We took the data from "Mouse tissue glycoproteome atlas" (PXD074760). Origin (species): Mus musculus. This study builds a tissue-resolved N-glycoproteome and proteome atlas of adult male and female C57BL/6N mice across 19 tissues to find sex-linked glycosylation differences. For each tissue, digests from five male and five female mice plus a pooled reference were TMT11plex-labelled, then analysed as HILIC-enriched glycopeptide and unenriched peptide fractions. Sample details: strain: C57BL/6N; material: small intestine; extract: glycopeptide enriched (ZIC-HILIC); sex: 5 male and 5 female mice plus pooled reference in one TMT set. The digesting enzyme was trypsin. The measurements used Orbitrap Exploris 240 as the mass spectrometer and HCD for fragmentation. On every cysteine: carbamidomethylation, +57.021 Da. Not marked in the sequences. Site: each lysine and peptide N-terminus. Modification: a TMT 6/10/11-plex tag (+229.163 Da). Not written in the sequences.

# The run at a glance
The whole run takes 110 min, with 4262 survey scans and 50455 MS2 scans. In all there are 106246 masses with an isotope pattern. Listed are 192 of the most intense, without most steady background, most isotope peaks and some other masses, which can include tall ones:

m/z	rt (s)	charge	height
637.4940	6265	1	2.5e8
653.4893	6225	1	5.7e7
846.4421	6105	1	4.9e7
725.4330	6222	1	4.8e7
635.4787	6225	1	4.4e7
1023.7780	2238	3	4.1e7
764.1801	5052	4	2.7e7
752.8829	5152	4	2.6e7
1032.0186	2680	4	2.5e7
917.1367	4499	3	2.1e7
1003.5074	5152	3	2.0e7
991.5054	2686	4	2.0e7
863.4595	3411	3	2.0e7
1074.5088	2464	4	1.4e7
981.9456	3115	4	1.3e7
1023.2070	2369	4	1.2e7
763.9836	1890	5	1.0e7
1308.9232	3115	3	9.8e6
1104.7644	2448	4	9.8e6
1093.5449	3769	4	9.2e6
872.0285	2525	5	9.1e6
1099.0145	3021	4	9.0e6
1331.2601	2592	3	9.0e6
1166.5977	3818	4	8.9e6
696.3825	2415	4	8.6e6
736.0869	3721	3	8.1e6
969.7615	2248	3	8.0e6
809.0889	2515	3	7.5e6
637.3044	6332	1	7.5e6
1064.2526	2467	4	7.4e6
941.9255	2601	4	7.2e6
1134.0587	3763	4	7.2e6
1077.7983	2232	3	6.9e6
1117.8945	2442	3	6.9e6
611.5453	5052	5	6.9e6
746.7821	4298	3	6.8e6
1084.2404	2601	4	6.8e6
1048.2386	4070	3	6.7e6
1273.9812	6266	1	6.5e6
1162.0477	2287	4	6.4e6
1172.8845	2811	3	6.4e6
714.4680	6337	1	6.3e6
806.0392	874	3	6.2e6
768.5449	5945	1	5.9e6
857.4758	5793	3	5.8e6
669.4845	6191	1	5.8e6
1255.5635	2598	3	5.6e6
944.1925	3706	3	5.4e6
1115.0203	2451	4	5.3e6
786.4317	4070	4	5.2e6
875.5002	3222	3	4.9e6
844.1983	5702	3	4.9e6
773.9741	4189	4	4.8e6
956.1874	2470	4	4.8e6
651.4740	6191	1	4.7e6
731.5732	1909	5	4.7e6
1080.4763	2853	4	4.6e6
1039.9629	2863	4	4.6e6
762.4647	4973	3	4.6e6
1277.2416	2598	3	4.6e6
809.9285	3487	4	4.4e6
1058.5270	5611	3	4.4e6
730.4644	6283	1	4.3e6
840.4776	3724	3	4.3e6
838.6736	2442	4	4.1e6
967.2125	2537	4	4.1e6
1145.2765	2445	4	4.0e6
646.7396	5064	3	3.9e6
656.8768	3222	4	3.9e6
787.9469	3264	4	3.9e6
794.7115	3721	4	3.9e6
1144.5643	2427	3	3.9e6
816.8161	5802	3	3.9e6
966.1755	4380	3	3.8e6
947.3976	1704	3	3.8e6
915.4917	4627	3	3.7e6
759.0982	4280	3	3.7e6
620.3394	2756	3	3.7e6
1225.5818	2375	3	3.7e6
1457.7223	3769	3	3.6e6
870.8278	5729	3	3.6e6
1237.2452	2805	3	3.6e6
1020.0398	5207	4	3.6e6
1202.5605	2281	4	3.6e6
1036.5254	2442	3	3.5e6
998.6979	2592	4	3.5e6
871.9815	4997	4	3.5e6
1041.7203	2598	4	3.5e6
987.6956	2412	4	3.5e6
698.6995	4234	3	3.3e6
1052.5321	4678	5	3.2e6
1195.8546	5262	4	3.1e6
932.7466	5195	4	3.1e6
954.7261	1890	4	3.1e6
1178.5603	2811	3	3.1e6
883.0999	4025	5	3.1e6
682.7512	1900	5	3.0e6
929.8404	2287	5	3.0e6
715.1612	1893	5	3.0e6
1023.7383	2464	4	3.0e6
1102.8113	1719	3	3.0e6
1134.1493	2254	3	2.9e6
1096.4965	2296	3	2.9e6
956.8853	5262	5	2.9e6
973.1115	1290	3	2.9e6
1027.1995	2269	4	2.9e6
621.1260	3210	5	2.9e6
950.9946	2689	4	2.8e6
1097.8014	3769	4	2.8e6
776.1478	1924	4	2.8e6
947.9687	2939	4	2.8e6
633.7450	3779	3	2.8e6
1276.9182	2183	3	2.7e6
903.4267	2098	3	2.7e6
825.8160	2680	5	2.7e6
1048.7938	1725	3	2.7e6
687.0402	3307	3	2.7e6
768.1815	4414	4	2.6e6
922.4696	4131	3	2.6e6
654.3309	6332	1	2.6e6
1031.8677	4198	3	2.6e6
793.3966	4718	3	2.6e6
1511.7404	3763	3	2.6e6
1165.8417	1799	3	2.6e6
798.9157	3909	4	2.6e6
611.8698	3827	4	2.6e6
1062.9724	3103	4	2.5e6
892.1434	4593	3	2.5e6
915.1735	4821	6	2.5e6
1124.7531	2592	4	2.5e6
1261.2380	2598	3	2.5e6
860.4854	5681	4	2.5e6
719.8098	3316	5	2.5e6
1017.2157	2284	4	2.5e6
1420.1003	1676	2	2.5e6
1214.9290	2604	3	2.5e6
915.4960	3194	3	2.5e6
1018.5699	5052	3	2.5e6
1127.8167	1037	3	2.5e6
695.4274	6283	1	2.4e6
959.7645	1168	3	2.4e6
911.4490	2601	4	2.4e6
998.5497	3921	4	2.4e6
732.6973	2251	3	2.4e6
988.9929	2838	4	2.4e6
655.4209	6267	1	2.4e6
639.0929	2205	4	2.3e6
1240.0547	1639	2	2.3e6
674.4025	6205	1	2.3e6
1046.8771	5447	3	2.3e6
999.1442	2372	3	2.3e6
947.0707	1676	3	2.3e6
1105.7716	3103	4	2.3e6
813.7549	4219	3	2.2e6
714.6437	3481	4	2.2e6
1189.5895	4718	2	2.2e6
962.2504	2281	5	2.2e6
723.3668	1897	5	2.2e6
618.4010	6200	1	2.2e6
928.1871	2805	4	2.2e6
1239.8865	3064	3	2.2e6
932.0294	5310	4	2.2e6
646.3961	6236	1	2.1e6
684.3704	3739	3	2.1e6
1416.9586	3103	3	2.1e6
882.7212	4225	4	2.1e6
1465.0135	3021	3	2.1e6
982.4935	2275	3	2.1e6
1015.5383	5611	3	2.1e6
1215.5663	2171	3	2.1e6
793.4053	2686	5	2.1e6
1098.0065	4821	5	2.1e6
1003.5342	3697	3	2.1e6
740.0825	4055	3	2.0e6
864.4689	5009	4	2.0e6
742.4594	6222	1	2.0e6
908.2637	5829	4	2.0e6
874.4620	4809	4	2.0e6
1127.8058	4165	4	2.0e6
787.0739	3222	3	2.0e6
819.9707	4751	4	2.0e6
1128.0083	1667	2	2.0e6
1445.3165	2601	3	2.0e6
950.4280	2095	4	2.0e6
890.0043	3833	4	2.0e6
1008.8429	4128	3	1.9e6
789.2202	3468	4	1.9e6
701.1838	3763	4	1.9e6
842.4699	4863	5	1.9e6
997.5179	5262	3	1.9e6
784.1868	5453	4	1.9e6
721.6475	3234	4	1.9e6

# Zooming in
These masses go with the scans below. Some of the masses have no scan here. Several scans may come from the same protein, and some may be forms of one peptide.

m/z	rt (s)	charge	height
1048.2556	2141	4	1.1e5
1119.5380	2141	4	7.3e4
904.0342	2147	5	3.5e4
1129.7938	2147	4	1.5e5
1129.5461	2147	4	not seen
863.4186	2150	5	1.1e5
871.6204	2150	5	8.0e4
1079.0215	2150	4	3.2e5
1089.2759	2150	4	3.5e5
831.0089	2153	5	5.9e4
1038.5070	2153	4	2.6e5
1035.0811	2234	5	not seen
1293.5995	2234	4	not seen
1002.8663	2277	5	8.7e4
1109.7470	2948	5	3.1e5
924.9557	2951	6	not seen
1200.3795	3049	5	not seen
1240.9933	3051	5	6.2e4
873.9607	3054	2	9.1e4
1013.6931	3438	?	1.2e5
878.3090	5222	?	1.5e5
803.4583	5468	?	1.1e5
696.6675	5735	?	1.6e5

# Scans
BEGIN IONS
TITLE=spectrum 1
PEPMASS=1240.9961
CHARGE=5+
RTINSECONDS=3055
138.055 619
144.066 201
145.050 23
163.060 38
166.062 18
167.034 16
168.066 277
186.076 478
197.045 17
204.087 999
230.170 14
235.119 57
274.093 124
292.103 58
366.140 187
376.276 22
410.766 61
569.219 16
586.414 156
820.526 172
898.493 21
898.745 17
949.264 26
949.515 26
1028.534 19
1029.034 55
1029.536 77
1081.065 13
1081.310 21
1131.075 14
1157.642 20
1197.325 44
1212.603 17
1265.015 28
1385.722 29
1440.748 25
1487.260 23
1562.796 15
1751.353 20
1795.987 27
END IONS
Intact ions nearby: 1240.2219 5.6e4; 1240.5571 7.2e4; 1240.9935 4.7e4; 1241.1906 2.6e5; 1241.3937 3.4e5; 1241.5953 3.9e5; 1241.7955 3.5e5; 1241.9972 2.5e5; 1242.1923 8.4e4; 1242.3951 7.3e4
Candidates: no peptide assigned

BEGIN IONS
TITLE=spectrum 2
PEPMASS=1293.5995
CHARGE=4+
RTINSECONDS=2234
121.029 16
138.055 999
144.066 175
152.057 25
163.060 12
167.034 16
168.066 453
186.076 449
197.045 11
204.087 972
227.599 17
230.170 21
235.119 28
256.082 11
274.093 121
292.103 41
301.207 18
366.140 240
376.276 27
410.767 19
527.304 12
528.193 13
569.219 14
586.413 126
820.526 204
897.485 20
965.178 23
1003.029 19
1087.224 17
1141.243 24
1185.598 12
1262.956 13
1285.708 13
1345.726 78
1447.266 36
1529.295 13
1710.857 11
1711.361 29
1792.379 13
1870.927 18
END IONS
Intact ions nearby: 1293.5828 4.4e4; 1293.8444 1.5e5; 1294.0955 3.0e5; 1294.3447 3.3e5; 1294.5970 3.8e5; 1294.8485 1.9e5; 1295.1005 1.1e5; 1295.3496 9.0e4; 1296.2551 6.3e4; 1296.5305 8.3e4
Candidates:
- APEPVEIRENSTDPHPIK with an N-glycan of about 2684 Da, composition not settled, 90%
From: Cadherin-17 (Cdh17, Q9R100)
Ions assigned:
138.06: oxonium HexNAc fragment
204.09: oxonium HexNAc
168.07: oxonium HexNAc-2H2O
186.08: oxonium HexNAc-H2O
366.14: oxonium HexHexNAc
820.53: y_5
144.07: oxonium HexNAc fragment
586.41: y_3
274.09: oxonium NeuAc-H2O
1345.73: Y1(2+)
292.10: oxonium NeuAc
1447.27: Y2(2+)
235.12: internal PH
376.28: y_1
965.18: Y2(3+)
230.17: tag ion
897.49: Y1(3+)
410.77: y_5(2+)
301.21: b_1
528.19: oxonium Hex2HexNAc
527.30: b_3

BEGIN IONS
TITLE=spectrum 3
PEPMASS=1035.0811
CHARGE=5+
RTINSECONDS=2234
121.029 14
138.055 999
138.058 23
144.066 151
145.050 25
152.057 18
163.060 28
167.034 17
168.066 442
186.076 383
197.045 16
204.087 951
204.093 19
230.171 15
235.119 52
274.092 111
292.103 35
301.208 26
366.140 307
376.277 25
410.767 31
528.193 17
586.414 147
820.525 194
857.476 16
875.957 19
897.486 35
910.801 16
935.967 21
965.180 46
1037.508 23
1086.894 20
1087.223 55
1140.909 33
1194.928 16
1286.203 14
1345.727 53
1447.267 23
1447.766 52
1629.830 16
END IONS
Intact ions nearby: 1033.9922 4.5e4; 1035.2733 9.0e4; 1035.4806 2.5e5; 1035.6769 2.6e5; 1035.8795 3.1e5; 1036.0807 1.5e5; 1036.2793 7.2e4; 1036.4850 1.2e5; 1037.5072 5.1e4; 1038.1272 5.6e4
Candidates:
- APEPVEIRENSTDPHPIK plus an N-glycan near 2684 Da; its composition is open, 90%
From: Cadherin-17 (Cdh17, Q9R100)
Ions assigned:
138.06: oxonium HexNAc fragment
204.09: oxonium HexNAc
168.07: oxonium HexNAc-2H2O
186.08: oxonium HexNAc-H2O
366.14: oxonium HexHexNAc
820.53: y_5
144.07: oxonium HexNAc fragment
586.41: y_3
274.09: oxonium NeuAc-H2O
1345.73: Y1(2+)
1447.77: Y2(2+) isotope
235.12: internal PH
965.18: Y2(3+)
897.49: Y1(3+)
292.10: oxonium NeuAc
410.77: y_5(2+)
301.21: b_1
376.28: y_1
1447.27: Y2(2+)
528.19: oxonium Hex2HexNAc
230.17: tag ion

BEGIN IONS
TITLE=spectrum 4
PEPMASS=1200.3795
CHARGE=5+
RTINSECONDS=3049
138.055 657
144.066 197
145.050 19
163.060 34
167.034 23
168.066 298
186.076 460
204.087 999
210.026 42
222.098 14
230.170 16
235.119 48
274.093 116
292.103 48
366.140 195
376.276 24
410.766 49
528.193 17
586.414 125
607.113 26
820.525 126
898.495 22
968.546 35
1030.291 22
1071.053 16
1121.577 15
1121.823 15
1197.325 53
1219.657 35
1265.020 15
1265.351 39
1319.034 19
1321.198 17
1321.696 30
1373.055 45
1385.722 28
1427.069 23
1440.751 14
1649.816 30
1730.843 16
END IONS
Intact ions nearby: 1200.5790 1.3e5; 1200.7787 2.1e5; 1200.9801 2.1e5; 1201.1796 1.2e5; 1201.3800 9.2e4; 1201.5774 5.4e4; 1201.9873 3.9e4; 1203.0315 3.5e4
Candidates: none found

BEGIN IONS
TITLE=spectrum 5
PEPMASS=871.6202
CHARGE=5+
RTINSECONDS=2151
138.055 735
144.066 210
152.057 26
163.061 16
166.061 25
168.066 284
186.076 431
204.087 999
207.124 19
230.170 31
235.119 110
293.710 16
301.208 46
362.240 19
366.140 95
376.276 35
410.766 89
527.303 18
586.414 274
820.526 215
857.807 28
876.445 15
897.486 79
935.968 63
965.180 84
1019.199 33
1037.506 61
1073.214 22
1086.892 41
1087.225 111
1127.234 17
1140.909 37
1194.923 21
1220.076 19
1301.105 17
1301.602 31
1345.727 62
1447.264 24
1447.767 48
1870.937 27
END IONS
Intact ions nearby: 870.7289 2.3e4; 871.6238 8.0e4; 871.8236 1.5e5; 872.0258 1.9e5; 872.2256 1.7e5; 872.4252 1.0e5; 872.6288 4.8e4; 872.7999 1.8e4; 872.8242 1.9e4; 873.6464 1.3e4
Candidates:
- APEPVEIREN(+1866.69)STDPHPIK, 90%
From: Cadherin-17 (Cdh17, Q9R100)
Ions assigned:
204.09: oxonium HexNAc
138.06: oxonium HexNAc fragment
186.08: oxonium HexNAc-H2O
168.07: oxonium HexNAc-2H2O
586.41: y_3
820.53: y_5
144.07: oxonium HexNAc fragment
235.12: internal PH
366.14: oxonium HexHexNAc
410.77: y_5(2+)
965.18: Y2(3+)
897.49: Y1(3+)
1345.73: Y1(2+)
1447.77: Y2(2+) isotope
301.21: b_1
376.28: y_1
1019.20: Y3(3+)
230.17: tag ion
1447.26: Y2(2+)
1073.21: Y4(3+)
362.24: y_4(2+)
207.12: internal PH-28
527.30: b_3
1127.23: Y5(3+)
293.71: y_3(2+)

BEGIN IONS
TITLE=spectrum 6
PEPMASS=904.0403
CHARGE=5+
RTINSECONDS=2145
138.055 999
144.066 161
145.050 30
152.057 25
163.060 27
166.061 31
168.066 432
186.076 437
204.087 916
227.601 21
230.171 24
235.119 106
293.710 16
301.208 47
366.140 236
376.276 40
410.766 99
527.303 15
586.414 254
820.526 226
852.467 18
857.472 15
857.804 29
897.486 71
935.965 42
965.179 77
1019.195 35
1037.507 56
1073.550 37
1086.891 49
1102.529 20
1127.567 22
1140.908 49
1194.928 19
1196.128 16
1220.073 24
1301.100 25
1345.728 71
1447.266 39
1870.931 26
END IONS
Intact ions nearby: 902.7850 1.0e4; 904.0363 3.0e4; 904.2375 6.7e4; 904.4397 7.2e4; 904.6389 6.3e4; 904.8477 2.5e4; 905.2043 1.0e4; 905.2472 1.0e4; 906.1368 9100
Candidates:
- APEPVEIRENSTDPHPIK plus an N-glycan near 2029 Da; its composition is open, 90%
From: Cadherin-17 (Cdh17, Q9R100)
Ions assigned:
138.06: oxonium HexNAc fragment
204.09: oxonium HexNAc
186.08: oxonium HexNAc-H2O
168.07: oxonium HexNAc-2H2O
586.41: y_3
366.14: oxonium HexHexNAc
820.53: y_5
144.07: oxonium HexNAc fragment
235.12: internal PH
410.77: y_5(2+)
965.18: Y2(3+)
1345.73: Y1(2+)
897.49: Y1(3+)
301.21: b_1
376.28: y_1
1447.27: Y2(2+)
1019.20: Y3(3+)
230.17: tag ion
852.47: b_6
293.71: y_3(2+)
527.30: b_3

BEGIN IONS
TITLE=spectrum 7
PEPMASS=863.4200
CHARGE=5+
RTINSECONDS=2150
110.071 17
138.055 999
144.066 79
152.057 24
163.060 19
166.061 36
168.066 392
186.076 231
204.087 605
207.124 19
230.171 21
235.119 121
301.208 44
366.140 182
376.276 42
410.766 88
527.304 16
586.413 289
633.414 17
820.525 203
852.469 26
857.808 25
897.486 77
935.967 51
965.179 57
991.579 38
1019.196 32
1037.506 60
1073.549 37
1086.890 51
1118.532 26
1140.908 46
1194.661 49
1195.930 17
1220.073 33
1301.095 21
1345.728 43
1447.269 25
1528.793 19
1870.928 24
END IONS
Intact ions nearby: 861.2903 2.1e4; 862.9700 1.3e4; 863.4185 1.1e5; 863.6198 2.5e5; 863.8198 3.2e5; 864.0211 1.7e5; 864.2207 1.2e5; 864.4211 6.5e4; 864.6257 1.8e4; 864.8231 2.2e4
Candidates:
- APEPVEIRENSTDPHPIK carrying about 1826 Da of N-glycan of unsettled composition, 90%
From: Cadherin-17 (Cdh17, Q9R100)
Ions assigned:
138.06: oxonium HexNAc fragment
204.09: oxonium HexNAc
168.07: oxonium HexNAc-2H2O
586.41: y_3
186.08: oxonium HexNAc-H2O
820.53: y_5
366.14: oxonium HexHexNAc
235.12: internal PH
410.77: y_5(2+)
144.07: oxonium HexNAc fragment
897.49: Y1(3+)
965.18: Y2(3+)
301.21: b_1
1345.73: Y1(2+)
376.28: y_1
1019.20: Y3(3+)
852.47: b_6
1447.27: Y2(2+)
230.17: tag ion
207.12: internal PH-28
110.07: imm(H)
527.30: b_3

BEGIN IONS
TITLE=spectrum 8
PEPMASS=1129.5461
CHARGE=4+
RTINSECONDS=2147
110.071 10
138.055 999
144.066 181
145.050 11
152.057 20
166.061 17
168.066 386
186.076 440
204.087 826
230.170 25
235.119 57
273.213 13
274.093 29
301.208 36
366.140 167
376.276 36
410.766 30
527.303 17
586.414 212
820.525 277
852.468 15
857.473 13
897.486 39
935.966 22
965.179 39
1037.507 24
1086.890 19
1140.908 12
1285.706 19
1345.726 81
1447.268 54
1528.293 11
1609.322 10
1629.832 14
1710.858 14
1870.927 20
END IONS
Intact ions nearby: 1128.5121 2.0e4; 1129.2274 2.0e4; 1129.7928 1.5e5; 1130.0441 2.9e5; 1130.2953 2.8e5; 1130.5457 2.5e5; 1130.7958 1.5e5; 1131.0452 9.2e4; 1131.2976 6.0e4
Candidates:
- APEPVEIRENSTDPHPIK carrying about 2028 Da of N-glycan of unsettled composition, 90%
From: Cadherin-17 (Cdh17, Q9R100)
Ions assigned:
138.06: oxonium HexNAc fragment
204.09: oxonium HexNAc
186.08: oxonium HexNAc-H2O
168.07: oxonium HexNAc-2H2O
820.53: y_5
586.41: y_3
144.07: oxonium HexNAc fragment
366.14: oxonium HexHexNAc
1345.73: Y1(2+)
235.12: internal PH
1447.27: Y2(2+)
965.18: Y2(3+)
897.49: Y1(3+)
301.21: b_1
376.28: y_1
410.77: y_5(2+)
274.09: oxonium NeuAc-H2O
230.17: tag ion
527.30: b_3
852.47: b_6
273.21: a_1
1528.29: Y3(2+)
1609.32: Y4(2+)
110.07: imm(H)

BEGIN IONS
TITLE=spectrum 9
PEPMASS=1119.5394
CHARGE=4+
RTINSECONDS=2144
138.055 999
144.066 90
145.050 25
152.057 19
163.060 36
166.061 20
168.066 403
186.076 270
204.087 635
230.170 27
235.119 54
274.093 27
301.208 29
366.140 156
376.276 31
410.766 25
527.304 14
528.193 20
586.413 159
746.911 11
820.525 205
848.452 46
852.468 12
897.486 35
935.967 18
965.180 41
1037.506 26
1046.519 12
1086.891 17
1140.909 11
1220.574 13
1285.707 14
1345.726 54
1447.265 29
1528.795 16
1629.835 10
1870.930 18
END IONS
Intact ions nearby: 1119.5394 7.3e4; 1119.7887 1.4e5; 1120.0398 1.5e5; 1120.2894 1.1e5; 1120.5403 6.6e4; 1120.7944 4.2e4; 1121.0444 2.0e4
Candidates:
- APEPVEIRENSTDPHPIK plus an N-glycan near 1988 Da; its composition is open, 90%
From: Cadherin-17 (Cdh17, Q9R100)
Ions assigned:
138.06: oxonium HexNAc fragment
204.09: oxonium HexNAc
168.07: oxonium HexNAc-2H2O
186.08: oxonium HexNAc-H2O
820.53: y_5
586.41: y_3
366.14: oxonium HexHexNAc
144.07: oxonium HexNAc fragment
1345.73: Y1(2+)
235.12: internal PH
965.18: Y2(3+)
897.49: Y1(3+)
376.28: y_1
1447.27: Y2(2+)
301.21: b_1
230.17: tag ion
410.77: y_5(2+)
528.19: oxonium Hex2HexNAc
527.30: b_3
852.47: b_6

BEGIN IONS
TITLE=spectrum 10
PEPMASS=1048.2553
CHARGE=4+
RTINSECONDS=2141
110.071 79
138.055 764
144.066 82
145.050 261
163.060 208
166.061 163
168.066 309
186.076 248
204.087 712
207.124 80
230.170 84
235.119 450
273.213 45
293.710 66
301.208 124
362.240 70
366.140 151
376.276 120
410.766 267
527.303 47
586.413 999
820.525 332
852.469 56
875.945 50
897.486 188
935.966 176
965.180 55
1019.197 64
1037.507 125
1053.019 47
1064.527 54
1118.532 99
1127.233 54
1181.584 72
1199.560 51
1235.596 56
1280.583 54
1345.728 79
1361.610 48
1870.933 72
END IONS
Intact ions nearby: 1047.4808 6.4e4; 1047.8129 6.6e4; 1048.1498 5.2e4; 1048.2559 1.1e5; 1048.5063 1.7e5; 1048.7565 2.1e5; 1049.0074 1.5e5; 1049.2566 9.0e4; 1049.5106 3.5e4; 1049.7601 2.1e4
Candidates:
- APEPVEIRENSTDPHPIK carrying about 1703 Da of N-glycan of unsettled composition, 90%
From: Cadherin-17 (Cdh17, Q9R100)
Ions assigned:
586.41: y_3
138.06: oxonium HexNAc fragment
204.09: oxonium HexNAc
235.12: internal PH
820.53: y_5
168.07: oxonium HexNAc-2H2O
410.77: y_5(2+)
186.08: oxonium HexNAc-H2O
897.49: Y1(3+)
366.14: oxonium HexHexNAc
301.21: b_1
376.28: y_1
230.17: tag ion
144.07: oxonium HexNAc fragment
207.12: internal PH-28
110.07: imm(H)
1345.73: Y1(2+)
362.24: y_4(2+)
293.71: y_3(2+)
1019.20: Y3(3+)
852.47: b_6
965.18: Y2(3+)
1127.23: Y5(3+)
527.30: b_3
273.21: a_1

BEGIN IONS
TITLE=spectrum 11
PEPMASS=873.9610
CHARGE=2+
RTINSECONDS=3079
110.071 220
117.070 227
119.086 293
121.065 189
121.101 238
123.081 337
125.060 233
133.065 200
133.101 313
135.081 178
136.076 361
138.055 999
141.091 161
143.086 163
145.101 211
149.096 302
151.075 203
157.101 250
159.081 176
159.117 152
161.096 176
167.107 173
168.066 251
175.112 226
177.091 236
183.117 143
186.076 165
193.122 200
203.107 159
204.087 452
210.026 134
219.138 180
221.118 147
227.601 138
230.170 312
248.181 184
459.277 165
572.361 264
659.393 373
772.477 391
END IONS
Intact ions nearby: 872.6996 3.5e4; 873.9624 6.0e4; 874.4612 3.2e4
Candidates:
- TGAISLTPEGSQELD, 50%
- something unlisted, 50%
From: Cadherin-17 (Cdh17, Q9R100), if the peptide is right
Ions assigned:
772.48: b_6
659.39: b_5
230.17: tag ion
572.36: b_4
459.28: b_3

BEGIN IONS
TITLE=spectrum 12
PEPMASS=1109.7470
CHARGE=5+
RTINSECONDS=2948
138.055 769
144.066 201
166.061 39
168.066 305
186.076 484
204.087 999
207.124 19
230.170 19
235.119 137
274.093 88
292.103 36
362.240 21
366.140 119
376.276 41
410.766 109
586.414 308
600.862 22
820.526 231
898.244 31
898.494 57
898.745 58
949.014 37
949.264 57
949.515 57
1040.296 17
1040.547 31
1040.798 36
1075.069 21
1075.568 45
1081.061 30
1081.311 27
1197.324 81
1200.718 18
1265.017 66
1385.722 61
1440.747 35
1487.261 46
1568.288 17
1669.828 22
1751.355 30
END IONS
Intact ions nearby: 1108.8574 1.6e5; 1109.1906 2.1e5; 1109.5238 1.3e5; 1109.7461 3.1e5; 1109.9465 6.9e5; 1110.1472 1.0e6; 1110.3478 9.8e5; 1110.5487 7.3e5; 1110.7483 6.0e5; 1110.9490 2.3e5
Candidates:
- ENIWKAPEPVEIRENSTDPHPIK, glycosylated (about 2158 Da of glycan, composition uncertain), 90%
From: Cadherin-17 (Cdh17, Q9R100)
Ions assigned:
204.09: oxonium HexNAc
138.06: oxonium HexNAc fragment
186.08: oxonium HexNAc-H2O
586.41: y_3
168.07: oxonium HexNAc-2H2O
820.53: y_5
144.07: oxonium HexNAc fragment
235.12: internal PH
366.14: oxonium HexHexNAc
410.77: y_5(2+)
274.09: oxonium NeuAc-H2O
1197.32: Y1(3+)
1265.02: Y2(3+)
898.75: Y1(4+) 2nd isotope
949.52: Y2(4+) 2nd isotope
949.26: Y2(4+) isotope
898.49: Y1(4+) isotope
376.28: y_1
949.01: Y2(4+)
292.10: oxonium NeuAc
1440.75: b_21-18(2+)
898.24: Y1(4+)
600.86: b_6(2+)
362.24: y_4(2+)
230.17: tag ion
207.12: internal PH-28
1200.72: b_6

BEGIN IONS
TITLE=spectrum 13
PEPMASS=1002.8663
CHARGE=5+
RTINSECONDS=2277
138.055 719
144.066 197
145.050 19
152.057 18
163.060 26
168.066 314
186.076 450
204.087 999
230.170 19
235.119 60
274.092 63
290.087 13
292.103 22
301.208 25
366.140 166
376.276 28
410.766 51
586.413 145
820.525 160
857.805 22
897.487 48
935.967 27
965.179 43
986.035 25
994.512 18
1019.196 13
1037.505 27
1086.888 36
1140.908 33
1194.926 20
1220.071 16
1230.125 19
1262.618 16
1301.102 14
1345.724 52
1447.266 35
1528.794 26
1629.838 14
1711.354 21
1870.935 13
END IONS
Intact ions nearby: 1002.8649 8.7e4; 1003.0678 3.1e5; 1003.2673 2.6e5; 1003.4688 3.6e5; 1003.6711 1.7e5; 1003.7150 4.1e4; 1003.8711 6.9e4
Candidates:
- APEPVEIREN(+2522.92)STDPHPIK, 90%
From: Cadherin-17 (Cdh17, Q9R100)
Ions assigned:
204.09: oxonium HexNAc
138.06: oxonium HexNAc fragment
186.08: oxonium HexNAc-H2O
168.07: oxonium HexNAc-2H2O
144.07: oxonium HexNAc fragment
366.14: oxonium HexHexNAc
820.53: y_5
586.41: y_3
274.09: oxonium NeuAc-H2O
235.12: internal PH
1345.72: Y1(2+)
410.77: y_5(2+)
897.49: Y1(3+)
965.18: Y2(3+)
1447.27: Y2(2+)
376.28: y_1
301.21: b_1
292.10: oxonium NeuAc
230.17: tag ion
1019.20: Y3(3+)

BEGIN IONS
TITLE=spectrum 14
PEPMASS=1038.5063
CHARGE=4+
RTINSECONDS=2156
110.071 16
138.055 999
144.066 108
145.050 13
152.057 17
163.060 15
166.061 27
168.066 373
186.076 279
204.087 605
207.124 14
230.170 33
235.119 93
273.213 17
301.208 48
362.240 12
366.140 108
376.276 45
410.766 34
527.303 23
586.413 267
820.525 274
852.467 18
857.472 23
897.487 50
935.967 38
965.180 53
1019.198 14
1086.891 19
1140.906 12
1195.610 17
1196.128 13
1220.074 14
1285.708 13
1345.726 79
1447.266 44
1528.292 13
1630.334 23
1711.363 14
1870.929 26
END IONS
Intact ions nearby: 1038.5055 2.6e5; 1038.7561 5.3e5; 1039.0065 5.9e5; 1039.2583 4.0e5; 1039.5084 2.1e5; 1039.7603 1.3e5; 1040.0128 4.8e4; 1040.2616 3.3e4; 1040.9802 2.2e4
Candidates:
- APEPVEIRENSTDPHPIK carrying about 1664 Da of N-glycan of unsettled composition, 90%
From: Cadherin-17 (Cdh17, Q9R100)
Ions assigned:
138.06: oxonium HexNAc fragment
204.09: oxonium HexNAc
168.07: oxonium HexNAc-2H2O
186.08: oxonium HexNAc-H2O
820.53: y_5
586.41: y_3
366.14: oxonium HexHexNAc
144.07: oxonium HexNAc fragment
235.12: internal PH
1345.73: Y1(2+)
965.18: Y2(3+)
897.49: Y1(3+)
301.21: b_1
376.28: y_1
1447.27: Y2(2+)
410.77: y_5(2+)
230.17: tag ion
527.30: b_3
852.47: b_6
273.21: a_1
110.07: imm(H)
207.12: internal PH-28
1019.20: Y3(3+)
1528.29: Y3(2+)
362.24: y_4(2+)

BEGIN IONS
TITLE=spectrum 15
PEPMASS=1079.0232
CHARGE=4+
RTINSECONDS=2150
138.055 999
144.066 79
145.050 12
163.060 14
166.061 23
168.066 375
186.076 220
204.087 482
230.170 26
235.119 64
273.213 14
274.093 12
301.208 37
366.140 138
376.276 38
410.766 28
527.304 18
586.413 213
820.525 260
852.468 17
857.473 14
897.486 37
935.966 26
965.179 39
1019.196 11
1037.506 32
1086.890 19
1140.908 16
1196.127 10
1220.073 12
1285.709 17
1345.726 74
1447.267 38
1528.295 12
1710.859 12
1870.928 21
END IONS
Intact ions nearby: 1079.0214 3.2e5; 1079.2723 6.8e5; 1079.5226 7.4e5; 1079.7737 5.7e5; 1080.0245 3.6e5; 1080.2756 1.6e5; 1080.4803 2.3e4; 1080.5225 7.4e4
Candidates:
- APEPVEIRENSTDPHPIK, glycosylated (about 1826 Da of glycan, composition uncertain), 90%
From: Cadherin-17 (Cdh17, Q9R100)
Ions assigned:
138.06: oxonium HexNAc fragment
204.09: oxonium HexNAc
168.07: oxonium HexNAc-2H2O
820.53: y_5
186.08: oxonium HexNAc-H2O
586.41: y_3
366.14: oxonium HexHexNAc
144.07: oxonium HexNAc fragment
1345.73: Y1(2+)
235.12: internal PH
965.18: Y2(3+)
1447.27: Y2(2+)
376.28: y_1
301.21: b_1
897.49: Y1(3+)
410.77: y_5(2+)
230.17: tag ion
527.30: b_3
852.47: b_6
273.21: a_1
1528.30: Y3(2+)
1019.20: Y3(3+)

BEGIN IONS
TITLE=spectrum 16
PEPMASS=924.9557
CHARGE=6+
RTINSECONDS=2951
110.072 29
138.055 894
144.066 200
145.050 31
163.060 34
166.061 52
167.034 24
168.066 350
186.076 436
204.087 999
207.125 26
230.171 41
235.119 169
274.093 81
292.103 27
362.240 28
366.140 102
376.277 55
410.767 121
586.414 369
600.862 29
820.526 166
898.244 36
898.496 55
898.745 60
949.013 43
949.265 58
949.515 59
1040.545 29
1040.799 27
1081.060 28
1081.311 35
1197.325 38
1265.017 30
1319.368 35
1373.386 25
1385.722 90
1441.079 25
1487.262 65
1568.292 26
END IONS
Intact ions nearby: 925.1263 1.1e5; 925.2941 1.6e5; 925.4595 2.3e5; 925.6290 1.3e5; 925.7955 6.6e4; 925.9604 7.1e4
Candidates:
- ENIWKAPEPVEIRENSTDPHPIK with an N-glycan of about 2158 Da, composition not settled, 90%
From: Cadherin-17 (Cdh17, Q9R100)
Ions assigned:
204.09: oxonium HexNAc
138.06: oxonium HexNAc fragment
186.08: oxonium HexNAc-H2O
586.41: y_3
168.07: oxonium HexNAc-2H2O
144.07: oxonium HexNAc fragment
235.12: internal PH
820.53: y_5
410.77: y_5(2+)
366.14: oxonium HexHexNAc
274.09: oxonium NeuAc-H2O
898.75: Y1(4+) 2nd isotope
949.52: Y2(4+) 2nd isotope
949.27: Y2(4+) isotope
898.50: Y1(4+) isotope
376.28: y_1
949.01: Y2(4+)
230.17: tag ion
1197.33: Y1(3+)
898.24: Y1(4+)
1265.02: Y2(3+)
600.86: b_6(2+)
110.07: imm(H)
362.24: y_4(2+)
292.10: oxonium NeuAc
207.13: internal PH-28

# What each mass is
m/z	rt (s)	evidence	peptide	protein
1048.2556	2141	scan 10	APEPVEIRENSTDPHPIK plus an N-glycan near 1703 Da; its composition is open	Cdh17
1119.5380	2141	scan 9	APEPVEIRENSTDPHPIK plus an N-glycan near 1988 Da; its composition is open	Cdh17
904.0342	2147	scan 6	APEPVEIRENSTDPHPIK plus an N-glycan near 2029 Da; its composition is open	Cdh17
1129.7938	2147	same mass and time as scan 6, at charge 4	APEPVEIRENSTDPHPIK plus an N-glycan near 2029 Da; its composition is open	Cdh17
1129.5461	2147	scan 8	APEPVEIRENSTDPHPIK plus an N-glycan near 2028 Da; its composition is open	Cdh17
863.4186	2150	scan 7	APEPVEIRENSTDPHPIK with an N-glycan of about 1826 Da, composition not settled	Cdh17
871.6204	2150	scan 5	APEPVEIREN(+1866.69)STDPHPIK	Cdh17
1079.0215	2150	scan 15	APEPVEIRENSTDPHPIK carrying about 1826 Da of N-glycan of unsettled composition	Cdh17
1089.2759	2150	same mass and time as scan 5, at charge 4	APEPVEIREN(+1866.69)STDPHPIK	Cdh17
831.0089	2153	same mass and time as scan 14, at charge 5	APEPVEIRENSTDPHPIK with an N-glycan of about 1664 Da, composition not settled	Cdh17
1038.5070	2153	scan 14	APEPVEIRENSTDPHPIK, glycosylated (about 1664 Da of glycan, composition uncertain)	Cdh17
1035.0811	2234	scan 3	APEPVEIRENSTDPHPIK, glycosylated (about 2684 Da of glycan, composition uncertain)	Cdh17
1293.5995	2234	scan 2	APEPVEIRENSTDPHPIK carrying about 2684 Da of N-glycan of unsettled composition	Cdh17
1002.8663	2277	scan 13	APEPVEIREN(+2522.92)STDPHPIK	Cdh17
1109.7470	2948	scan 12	ENIWKAPEPVEIRENSTDPHPIK with an N-glycan of about 2158 Da, composition not settled	Cdh17
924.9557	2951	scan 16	ENIWKAPEPVEIRENSTDPHPIK with an N-glycan of about 2158 Da, composition not settled	Cdh17
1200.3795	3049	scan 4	no label	-
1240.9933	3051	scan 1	no label	-
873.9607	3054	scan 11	TGAISLTPEGSQELD (uncertain)	Cdh17, if the peptide is right
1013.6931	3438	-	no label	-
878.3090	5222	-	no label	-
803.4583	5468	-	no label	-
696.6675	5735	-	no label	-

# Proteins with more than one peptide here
- Scans 2, 3, 5, 6, 7, 8, 9, 10, 12, 13, 14, 15 and 16: 2 peptides of Cadherin-17 (Cdh17, Q9R100). These scans cover residues 235-257 of its 827 residues. Scan 11 may belong here too.